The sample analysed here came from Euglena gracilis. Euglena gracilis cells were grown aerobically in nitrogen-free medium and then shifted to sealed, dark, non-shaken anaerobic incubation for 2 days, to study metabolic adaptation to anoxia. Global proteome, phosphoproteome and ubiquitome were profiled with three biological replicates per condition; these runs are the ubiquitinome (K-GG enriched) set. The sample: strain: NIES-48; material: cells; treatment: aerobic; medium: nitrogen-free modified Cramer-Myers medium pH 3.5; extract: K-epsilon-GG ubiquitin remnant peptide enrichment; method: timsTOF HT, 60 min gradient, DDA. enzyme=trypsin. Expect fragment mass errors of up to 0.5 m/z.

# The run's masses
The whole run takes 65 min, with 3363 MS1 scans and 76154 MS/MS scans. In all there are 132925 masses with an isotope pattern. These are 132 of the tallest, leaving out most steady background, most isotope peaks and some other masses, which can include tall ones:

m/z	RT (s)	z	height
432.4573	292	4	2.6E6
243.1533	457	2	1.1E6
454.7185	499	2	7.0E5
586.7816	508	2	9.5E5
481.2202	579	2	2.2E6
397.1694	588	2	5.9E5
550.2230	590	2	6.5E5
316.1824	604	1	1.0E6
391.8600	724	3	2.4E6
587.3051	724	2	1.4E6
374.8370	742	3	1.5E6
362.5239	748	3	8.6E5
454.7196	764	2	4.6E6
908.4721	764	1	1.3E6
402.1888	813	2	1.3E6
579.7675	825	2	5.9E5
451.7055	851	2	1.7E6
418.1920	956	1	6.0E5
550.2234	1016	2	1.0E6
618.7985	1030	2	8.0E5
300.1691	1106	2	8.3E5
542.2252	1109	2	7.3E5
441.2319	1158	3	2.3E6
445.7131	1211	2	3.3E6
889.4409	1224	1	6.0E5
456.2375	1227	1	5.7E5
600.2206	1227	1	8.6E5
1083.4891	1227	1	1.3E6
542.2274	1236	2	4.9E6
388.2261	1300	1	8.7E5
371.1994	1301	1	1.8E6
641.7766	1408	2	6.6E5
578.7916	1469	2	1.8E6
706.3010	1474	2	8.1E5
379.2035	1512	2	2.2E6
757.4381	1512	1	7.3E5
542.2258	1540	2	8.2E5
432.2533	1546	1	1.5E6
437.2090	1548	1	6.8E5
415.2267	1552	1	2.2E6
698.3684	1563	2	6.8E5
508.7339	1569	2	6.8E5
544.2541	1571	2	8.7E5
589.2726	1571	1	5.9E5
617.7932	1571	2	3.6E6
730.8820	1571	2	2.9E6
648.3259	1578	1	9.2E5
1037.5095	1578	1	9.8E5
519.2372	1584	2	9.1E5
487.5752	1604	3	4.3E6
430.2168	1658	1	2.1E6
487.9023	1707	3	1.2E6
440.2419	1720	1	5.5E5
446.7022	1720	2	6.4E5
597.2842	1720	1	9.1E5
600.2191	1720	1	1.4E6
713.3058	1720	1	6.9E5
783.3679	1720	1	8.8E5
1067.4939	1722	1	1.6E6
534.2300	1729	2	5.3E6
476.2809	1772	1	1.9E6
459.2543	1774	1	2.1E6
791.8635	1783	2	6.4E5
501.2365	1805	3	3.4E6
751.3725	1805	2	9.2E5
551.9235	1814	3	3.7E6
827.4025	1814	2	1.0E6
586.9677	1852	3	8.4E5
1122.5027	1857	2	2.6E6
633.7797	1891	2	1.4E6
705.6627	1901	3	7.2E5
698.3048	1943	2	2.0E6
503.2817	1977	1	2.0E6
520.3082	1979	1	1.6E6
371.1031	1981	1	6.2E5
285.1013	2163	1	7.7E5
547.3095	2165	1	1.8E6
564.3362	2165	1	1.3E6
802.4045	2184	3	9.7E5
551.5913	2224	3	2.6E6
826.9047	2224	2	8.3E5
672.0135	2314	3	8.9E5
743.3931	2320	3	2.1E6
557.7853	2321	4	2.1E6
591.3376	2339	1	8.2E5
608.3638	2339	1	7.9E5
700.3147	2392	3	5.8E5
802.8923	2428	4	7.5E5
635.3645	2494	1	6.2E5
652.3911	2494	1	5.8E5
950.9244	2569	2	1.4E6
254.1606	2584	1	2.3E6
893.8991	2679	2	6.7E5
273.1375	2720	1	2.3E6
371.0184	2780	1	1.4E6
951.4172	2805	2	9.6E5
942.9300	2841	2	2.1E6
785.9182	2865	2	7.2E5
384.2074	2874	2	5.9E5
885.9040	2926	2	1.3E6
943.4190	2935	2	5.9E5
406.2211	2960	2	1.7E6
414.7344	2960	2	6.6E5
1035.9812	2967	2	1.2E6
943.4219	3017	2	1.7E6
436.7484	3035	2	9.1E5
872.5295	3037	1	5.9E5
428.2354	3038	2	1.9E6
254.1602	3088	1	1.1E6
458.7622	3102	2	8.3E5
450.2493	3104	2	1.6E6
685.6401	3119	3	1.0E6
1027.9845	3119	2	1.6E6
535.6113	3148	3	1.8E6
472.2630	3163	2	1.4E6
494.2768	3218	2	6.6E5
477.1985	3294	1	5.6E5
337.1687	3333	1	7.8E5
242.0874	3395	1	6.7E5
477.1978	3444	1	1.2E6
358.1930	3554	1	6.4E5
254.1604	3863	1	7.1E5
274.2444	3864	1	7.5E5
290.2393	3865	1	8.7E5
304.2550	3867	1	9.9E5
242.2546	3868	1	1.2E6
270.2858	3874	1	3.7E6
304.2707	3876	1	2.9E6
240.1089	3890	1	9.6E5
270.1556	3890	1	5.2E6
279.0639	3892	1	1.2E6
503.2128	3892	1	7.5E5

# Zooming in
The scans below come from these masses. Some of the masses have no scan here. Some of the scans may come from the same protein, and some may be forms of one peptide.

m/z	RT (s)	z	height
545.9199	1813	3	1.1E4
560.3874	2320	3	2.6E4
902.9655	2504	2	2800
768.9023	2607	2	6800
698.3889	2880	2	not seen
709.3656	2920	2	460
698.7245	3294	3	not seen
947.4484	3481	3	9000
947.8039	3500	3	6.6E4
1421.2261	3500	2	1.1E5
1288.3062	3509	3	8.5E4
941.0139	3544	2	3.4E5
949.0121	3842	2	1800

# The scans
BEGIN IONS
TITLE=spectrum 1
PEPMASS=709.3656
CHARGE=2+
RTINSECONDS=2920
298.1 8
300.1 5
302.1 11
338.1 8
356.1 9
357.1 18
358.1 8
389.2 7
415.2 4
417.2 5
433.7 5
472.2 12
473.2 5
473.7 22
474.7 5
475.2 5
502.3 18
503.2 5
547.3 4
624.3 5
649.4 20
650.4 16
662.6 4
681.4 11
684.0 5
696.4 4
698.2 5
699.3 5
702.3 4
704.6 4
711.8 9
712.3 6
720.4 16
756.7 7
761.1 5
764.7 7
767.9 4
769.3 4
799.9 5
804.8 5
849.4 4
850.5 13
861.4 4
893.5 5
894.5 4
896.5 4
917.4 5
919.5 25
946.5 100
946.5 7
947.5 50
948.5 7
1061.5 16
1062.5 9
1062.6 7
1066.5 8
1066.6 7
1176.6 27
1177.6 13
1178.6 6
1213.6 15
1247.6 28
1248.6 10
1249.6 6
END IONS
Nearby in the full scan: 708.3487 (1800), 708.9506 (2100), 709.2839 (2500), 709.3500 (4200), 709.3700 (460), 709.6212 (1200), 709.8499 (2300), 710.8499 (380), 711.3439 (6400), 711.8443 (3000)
Peak assignments: 357.1: b4, 389.2: y3, 472.2: b5, 473.2: b5 13C, 473.7: y8²⁺, 502.3: y4, 503.2: y4 13C, 624.3: y11²⁺, 649.4: y5, 698.2: b7, 702.3: y6-H2O, 720.4: y6, 769.3: b8, 849.4: y7, 946.5: y8, 1061.5: y9, 1062.5: y9 13C, 1176.6: y10, 1177.6: y10 13C, 1247.6: y11, 1248.6: y11 13C
Matches:
1. GLADDPEAFLELK | 99%
Protein: Light harvesting chlorophyll a /b binding protein of PSII (LHCPII, Q39725, Euglena gracilis)

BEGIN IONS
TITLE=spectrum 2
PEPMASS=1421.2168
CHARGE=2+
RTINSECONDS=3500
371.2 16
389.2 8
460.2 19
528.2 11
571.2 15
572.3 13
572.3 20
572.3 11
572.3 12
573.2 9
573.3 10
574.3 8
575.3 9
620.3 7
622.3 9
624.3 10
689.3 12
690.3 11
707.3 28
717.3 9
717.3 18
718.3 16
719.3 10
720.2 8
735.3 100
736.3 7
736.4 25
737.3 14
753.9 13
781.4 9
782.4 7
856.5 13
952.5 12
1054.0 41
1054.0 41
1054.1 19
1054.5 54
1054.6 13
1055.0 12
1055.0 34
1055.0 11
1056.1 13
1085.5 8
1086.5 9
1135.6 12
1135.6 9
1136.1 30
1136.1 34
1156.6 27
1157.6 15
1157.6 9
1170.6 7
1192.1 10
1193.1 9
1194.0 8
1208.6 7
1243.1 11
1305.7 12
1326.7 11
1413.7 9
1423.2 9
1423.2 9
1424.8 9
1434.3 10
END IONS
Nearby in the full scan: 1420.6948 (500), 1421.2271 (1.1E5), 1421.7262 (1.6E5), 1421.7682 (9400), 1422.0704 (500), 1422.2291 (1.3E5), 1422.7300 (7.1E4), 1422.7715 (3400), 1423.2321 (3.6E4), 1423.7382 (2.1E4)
Peak assignments: 371.2: y3-H2O, 389.2: y3, 460.2: y4, 572.3: b5, 573.3: y5, 707.3: a6, 717.3: b6-H2O, 735.3: b6, 736.3: b6 13C, 856.5: y8, 1054.5: y21²⁺, 1085.5: y10, 1136.1: y22²⁺, 1156.6: y11, 1157.6: y11 13C, 1192.1: y23²⁺, 1305.7: b12, 1326.7: y13
Matches:
1. ELDTLYPGGPFDPLGLANDPDALAELK | 99%
Protein: Light harvesting chlorophyll a /b binding protein of PSII (LHCPII, Q39725, Euglena gracilis)

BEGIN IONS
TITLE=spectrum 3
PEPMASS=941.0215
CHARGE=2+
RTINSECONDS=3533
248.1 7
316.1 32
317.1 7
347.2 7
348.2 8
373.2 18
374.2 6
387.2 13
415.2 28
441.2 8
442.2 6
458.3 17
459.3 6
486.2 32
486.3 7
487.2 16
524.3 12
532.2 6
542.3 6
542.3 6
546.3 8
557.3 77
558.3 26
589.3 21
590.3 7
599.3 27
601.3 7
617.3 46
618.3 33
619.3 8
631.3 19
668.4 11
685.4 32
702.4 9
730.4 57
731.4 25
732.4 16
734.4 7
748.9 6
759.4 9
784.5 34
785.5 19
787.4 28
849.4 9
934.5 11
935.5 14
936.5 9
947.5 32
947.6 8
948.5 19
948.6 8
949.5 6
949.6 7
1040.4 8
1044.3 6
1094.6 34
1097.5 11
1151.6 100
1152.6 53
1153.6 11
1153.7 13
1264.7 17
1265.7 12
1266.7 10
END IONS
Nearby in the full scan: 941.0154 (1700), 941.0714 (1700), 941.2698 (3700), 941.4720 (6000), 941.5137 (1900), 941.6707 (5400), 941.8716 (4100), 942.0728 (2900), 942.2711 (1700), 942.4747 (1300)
Peak assignments: 248.1: y2, 316.1: b3, 347.2: y3, 387.2: a4, 415.2: b4, 458.3: a5, 486.2: b5, 557.3: y5, 558.3: y5 13C, 589.3: a6, 599.3: b6-H2O, 617.3: b6, 668.4: y6-NH3, 685.4: y6, 702.4: a7, 730.4: b7, 731.4: b7 13C, 734.4: y13²⁺, 759.4: a8, 784.5: y7, 785.5: y7 13C, 787.4: b8, 849.4: y15²⁺, 934.5: b9, 947.5: y8, 1094.6: y9, 1097.5: b10, 1151.6: y10, 1152.6: y10 13C, 1264.7: y11, 1265.7: y11 13C
Matches:
1. LAMVAMLGFYVQPLVTK | 99%
Protein: Light harvesting chlorophyll a /b binding protein of PSII (LHCPII, Q39725, Euglena gracilis)

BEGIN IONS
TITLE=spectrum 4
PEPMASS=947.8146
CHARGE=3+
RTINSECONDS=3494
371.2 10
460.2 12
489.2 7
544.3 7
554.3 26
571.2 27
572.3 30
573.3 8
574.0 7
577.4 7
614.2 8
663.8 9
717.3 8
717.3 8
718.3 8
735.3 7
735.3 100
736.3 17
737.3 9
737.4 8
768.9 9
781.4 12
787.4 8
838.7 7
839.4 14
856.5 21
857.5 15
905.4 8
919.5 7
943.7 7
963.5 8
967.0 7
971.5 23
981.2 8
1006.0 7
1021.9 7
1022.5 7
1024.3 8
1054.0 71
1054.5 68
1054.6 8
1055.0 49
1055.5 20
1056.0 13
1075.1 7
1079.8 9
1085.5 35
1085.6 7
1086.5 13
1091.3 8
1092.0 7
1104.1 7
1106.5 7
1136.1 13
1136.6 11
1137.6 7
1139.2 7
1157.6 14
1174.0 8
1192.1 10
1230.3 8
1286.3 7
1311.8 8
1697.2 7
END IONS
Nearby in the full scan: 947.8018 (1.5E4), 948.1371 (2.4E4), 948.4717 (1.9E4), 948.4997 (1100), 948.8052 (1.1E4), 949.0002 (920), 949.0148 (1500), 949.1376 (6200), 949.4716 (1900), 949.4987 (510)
The same neutral mass as scan 2, in a different charge state and at about the same time. Shared peaks include that scan's b5, b6, y4, y8, y10 and y22²⁺.
Peak assignments: 371.2: y3-H2O, 460.2: y4, 544.3: a5, 554.3: b5-H2O, 572.3: b5, 663.8: y13²⁺, 717.3: b6-H2O, 735.3: b6, 736.3: b6 13C, 768.9: y15²⁺, 787.4: b15²⁺, 839.4: y8-NH3, 856.5: y8, 857.5: y8 13C, 971.5: y9, 1006.0: y20²⁺, 1054.0: y21²⁺, 1085.5: y10, 1136.1: y22²⁺
Matches:
1. ELDTLYPGGPFDPLGLANDPDALAELK | 90%
Protein: Light harvesting chlorophyll a /b binding protein of PSII (LHCPII, Q39725, Euglena gracilis)

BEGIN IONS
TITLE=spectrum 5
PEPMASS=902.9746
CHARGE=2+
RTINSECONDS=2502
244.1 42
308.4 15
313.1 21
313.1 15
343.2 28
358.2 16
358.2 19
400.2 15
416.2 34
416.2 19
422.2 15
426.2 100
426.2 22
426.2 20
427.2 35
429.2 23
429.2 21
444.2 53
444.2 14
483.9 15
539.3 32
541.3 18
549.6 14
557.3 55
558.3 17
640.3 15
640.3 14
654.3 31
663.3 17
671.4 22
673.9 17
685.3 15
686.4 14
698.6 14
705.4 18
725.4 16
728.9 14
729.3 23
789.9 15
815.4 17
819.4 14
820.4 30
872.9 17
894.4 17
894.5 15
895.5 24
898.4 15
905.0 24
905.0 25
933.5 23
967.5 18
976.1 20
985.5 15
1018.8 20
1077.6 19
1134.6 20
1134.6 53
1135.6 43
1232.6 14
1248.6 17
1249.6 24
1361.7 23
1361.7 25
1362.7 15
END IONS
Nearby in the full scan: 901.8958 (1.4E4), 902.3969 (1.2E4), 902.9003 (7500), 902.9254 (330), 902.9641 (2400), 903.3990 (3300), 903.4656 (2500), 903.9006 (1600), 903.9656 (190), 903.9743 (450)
Peak assignments: 244.1: y2, 313.1: b4-H2O, 358.2: y3, 416.2: a5, 426.2: b5-H2O, 429.2: y4, 444.2: b5, 539.3: b6-H2O or y10²⁺, 557.3: b6, 558.3: b6 13C, 654.3: b7-NH3, 671.4: b7, 705.4: y6, 820.4: y7, 933.5: y8, 967.5: b11-H2O, 985.5: b11, 1077.6: y10, 1134.6: y11, 1135.6: y11 13C, 1248.6: y12, 1361.7: y13, 1362.7: y13 13C
Matches:
1. TGATILNGGSIDYLANPK | 99%
Protein: Light harvesting chlorophyll a /b binding protein of PSII (LHCPII, Q39725, Euglena gracilis)

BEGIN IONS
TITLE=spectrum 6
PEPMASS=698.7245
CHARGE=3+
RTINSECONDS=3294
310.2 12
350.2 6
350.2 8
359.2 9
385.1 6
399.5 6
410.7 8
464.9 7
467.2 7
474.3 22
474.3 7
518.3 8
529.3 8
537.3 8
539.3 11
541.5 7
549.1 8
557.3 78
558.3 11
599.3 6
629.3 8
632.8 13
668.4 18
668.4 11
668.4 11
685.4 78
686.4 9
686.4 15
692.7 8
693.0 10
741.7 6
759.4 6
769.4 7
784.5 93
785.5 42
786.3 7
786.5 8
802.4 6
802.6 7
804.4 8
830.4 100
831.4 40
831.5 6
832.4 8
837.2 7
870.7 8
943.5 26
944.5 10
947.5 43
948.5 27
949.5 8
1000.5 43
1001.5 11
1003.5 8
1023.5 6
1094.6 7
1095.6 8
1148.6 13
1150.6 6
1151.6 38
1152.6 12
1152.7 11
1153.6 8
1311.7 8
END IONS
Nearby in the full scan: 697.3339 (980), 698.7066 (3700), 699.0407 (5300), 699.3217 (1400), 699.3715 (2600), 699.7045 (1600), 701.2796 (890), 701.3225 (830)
Compared with scan 3, the neutral mass is about 213.12 Da heavier. Recurring here: that scan's y5, y6, y7, y8, y9 and y10. Shifted by that mass: that scan's b3 to 529.3 (b5 here), b6 to 830.4 (b8 here), b7 to 943.5 (b9 here), b8 to 1000.5 (b10 here).
Peak assignments: 310.2: b3-NH3, 350.2: b7²⁺, 474.3: y8²⁺, 529.3: b5, 557.3: y5, 558.3: y5 13C, 632.8: y11²⁺, 668.4: y6-NH3, 685.4: y6, 686.4: y6 13C, 693.0: prec-H2O³⁺, 769.4: b14²⁺, 784.5: y7, 785.5: y7 13C, 802.4: a8, 830.4: b8, 831.4: b8 13C, 943.5: b9, 944.5: b9 13C, 947.5: y8, 948.5: y8 13C, 1000.5: b10, 1001.5: b10 13C, 1094.6: y9, 1151.6: y10, 1152.6: y10 13C
Matches:
1. GRLAMVAMLGFYVQPLVTK | 99%
Protein: Light harvesting chlorophyll a /b binding protein of PSII (LHCPII, Q39725, Euglena gracilis)

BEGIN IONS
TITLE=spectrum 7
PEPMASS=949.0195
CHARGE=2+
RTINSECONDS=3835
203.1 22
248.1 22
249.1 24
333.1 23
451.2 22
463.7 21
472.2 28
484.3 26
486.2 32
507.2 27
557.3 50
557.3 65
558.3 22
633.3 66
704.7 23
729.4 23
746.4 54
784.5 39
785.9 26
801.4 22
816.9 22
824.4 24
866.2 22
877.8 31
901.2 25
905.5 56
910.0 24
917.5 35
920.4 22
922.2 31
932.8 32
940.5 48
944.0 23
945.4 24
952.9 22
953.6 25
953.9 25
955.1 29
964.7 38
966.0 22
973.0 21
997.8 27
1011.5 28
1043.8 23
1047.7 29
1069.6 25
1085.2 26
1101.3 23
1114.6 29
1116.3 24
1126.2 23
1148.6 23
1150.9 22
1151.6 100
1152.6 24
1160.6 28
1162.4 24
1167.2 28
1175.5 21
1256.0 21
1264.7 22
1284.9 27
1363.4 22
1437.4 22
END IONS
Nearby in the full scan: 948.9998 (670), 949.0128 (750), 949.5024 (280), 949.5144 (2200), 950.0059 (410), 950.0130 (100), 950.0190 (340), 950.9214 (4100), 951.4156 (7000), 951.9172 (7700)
Compared with scan 3, this peptide measures about 16.00 Da heavier. Recurring here: that scan's b5, y2, y5, y7, y10 and y11. Shifted by that mass: scan 3's b6 to 633.3, b7 to 746.4.
Peak assignments: 248.1: y2, 486.2: b5, 557.3: y5, 558.3: y5 13C, 633.3: b6, 746.4: b7, 784.5: y7, 1151.6: y10, 1152.6: y10 13C, 1264.7: y11
Matches:
1. LAMVAM(ox)LGFYVQPLVTK | 80%
2. LAM(ox)VAMLGFYVQPLVTK | 10%
Protein: Light harvesting chlorophyll a /b binding protein of PSII (LHCPII, Q39725, Euglena gracilis)

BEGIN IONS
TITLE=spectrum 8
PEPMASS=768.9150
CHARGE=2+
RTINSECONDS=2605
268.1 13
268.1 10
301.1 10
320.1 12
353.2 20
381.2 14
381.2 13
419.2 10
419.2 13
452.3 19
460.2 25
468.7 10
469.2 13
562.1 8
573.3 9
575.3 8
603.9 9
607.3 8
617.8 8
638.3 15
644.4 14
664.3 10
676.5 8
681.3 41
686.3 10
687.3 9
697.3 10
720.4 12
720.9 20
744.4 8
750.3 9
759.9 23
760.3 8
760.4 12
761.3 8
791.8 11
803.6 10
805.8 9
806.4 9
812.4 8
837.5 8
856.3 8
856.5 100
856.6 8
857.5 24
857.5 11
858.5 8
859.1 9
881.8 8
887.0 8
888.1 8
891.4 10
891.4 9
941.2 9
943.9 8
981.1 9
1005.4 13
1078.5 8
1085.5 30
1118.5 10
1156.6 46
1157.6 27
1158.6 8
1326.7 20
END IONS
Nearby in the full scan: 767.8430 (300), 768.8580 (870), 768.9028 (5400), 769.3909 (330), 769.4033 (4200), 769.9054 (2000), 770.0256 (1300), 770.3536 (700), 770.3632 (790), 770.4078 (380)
Against scan 2, the neutral mass is about 1304.60 Da lighter. Recurring here: scan 2's y4, y5, y8, y10, y11 and y13.
Peak assignments: 268.1: b3, 353.2: a4, 381.2: b4, 452.3: b5, 460.2: y4, 573.3: y5, 644.4: y6, 664.3: b7-NH3, 681.3: b7, 720.4: y14²⁺, 759.9: prec-H2O²⁺, 856.5: y8, 1085.5: y10, 1156.6: y11, 1157.6: y11 13C, 1326.7: y13
Matches:
1. PLGLANDPDALAELK | 99%
Protein: Light harvesting chlorophyll a /b binding protein of PSII (LHCPII, Q39725, Euglena gracilis)

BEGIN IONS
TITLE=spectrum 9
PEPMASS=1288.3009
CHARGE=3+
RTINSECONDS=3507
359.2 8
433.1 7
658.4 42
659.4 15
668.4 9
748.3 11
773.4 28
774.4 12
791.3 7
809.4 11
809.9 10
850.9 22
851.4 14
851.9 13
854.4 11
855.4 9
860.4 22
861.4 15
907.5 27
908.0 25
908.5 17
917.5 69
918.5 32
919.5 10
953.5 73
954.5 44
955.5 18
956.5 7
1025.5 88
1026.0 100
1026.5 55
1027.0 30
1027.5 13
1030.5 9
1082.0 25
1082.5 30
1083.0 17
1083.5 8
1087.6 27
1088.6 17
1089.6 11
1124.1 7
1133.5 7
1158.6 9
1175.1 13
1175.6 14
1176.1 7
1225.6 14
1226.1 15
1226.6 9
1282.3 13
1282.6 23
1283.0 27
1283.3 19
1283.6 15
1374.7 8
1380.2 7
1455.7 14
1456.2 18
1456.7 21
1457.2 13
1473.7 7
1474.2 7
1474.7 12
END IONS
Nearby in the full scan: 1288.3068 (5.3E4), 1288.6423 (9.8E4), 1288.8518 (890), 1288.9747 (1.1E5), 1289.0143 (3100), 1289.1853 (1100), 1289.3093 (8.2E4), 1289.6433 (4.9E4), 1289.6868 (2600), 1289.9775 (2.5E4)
Peak assignments: 359.2: y3, 658.4: y6, 659.4: y6 13C, 668.4: b6, 773.4: y7, 774.4: y7 13C, 809.4: y16²⁺, 854.4: b8, 860.4: y8, 861.4: y8 13C, 917.5: y9, 918.5: y9 13C, 953.5: b9, 954.5: b9 13C, 1026.0: y20²⁺, 1030.5: y10, 1082.5: y21²⁺, 1087.6: y11, 1088.6: y11 13C, 1124.1: b21²⁺, 1158.6: y12, 1175.1: y23²⁺, 1225.6: y24²⁺, 1374.7: y14, 1455.7: y28²⁺, 1473.7: b28²⁺
Matches:
1. WLGPLTGEVPSYLTGELPGDYGWDTAGLGSDPTTLAR | 99%
Protein: Light harvesting chlorophyll a /b binding protein of PSII (LHCPII, Q39725, Euglena gracilis)

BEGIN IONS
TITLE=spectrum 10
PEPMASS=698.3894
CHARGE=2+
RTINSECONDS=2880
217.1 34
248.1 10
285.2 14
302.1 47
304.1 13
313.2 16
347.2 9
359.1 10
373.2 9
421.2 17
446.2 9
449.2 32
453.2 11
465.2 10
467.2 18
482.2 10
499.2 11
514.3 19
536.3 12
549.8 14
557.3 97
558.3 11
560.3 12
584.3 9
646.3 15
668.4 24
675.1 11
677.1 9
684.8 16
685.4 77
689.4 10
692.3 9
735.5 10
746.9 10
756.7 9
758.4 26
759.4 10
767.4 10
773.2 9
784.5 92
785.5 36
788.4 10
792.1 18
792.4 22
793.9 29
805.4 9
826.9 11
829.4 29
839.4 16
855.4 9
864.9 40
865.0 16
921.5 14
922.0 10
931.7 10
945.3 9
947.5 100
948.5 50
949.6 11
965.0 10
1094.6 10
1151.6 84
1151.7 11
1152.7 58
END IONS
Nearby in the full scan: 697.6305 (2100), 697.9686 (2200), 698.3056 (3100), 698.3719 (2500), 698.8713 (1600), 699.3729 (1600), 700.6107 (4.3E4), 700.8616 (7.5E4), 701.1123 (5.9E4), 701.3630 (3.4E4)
Compared with scan 3, the neutral mass is about 485.26 Da lighter. Shared peaks include scan 3's y2, y3, y5, y6, y7, y8, y9 and y10. Shifted by that mass: that scan's b8 to 302.1 (b3 here), b9 to 449.2 (b4 here).
Peak assignments: 217.1: a2, 248.1: y2, 302.1: b3, 347.2: y3, 421.2: a4, 449.2: b4, 557.3: y5, 558.3: y5 13C, 584.3: a5, 668.4: y6-NH3, 685.4: y6, 689.4: prec-H2O²⁺, 784.5: y7, 785.5: y7 13C, 839.4: b7, 947.5: y8, 948.5: y8 13C, 1094.6: y9, 1151.6: y10
Matches:
1. MLGFYVQPLVTK | 99%
Protein: Light harvesting chlorophyll a /b binding protein of PSII (LHCPII, Q39725, Euglena gracilis)

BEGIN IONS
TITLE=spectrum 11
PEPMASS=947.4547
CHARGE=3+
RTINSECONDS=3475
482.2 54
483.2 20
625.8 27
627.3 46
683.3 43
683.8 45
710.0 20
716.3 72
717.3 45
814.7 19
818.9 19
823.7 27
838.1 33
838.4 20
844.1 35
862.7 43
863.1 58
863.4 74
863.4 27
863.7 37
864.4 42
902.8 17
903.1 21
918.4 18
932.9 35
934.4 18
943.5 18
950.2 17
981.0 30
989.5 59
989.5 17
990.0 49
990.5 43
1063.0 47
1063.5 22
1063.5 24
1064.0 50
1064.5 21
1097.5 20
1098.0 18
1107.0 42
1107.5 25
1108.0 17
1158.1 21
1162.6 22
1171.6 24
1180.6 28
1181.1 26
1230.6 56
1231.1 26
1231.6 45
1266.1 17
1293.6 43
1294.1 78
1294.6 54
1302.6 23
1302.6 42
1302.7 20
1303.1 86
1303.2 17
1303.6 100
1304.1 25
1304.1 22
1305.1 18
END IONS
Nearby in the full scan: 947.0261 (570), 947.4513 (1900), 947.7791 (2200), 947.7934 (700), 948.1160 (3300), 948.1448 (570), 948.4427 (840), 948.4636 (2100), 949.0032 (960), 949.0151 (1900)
Peak assignments: 482.2: y5, 483.2: y5 13C, 625.8: b12²⁺, 683.8: b13²⁺, 716.3: y7, 818.9: b16²⁺, 863.4: y8, 932.9: b18²⁺, 989.5: b19²⁺, 1063.0: b20²⁺, 1097.5: b21-H2O²⁺, 1162.6: b11-NH3, 1180.6: b22²⁺, 1230.6: b23²⁺, 1302.6: b25²⁺
Matches:
1. AGPVENLTFHLADPSSNNIFSFTSGFA | 90%
Protein: a variant or close relative of Light harvesting chlorophyll a /b binding protein of PSII (LHCPII, Q39725, Euglena gracilis)

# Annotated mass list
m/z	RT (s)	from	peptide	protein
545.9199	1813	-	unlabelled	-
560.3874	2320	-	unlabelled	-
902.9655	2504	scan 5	TGATILNGGSIDYLANPK	LHCPII
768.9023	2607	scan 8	PLGLANDPDALAELK	LHCPII
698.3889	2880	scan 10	MLGFYVQPLVTK	LHCPII
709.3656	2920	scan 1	GLADDPEAFLELK	LHCPII
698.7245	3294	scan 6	GRLAMVAMLGFYVQPLVTK	LHCPII
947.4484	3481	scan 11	AGPVENLTFHLADPSSNNIFSFTSGFA	a variant or close relative of LHCPII
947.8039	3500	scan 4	ELDTLYPGGPFDPLGLANDPDALAELK	LHCPII
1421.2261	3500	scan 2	ELDTLYPGGPFDPLGLANDPDALAELK	LHCPII
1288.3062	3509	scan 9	WLGPLTGEVPSYLTGELPGDYGWDTAGLGSDPTTLAR	LHCPII
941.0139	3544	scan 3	LAMVAMLGFYVQPLVTK	LHCPII
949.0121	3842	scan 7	LAMVAM(ox)LGFYVQPLVTK (site uncertain)	LHCPII

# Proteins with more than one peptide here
- Scans 1, 2, 3, 4, 5, 6, 7, 8, 9, 10 and 11: 9 peptides of Light harvesting chlorophyll a /b binding protein of PSII (LHCPII, Q39725, Euglena gracilis) or of its close relatives.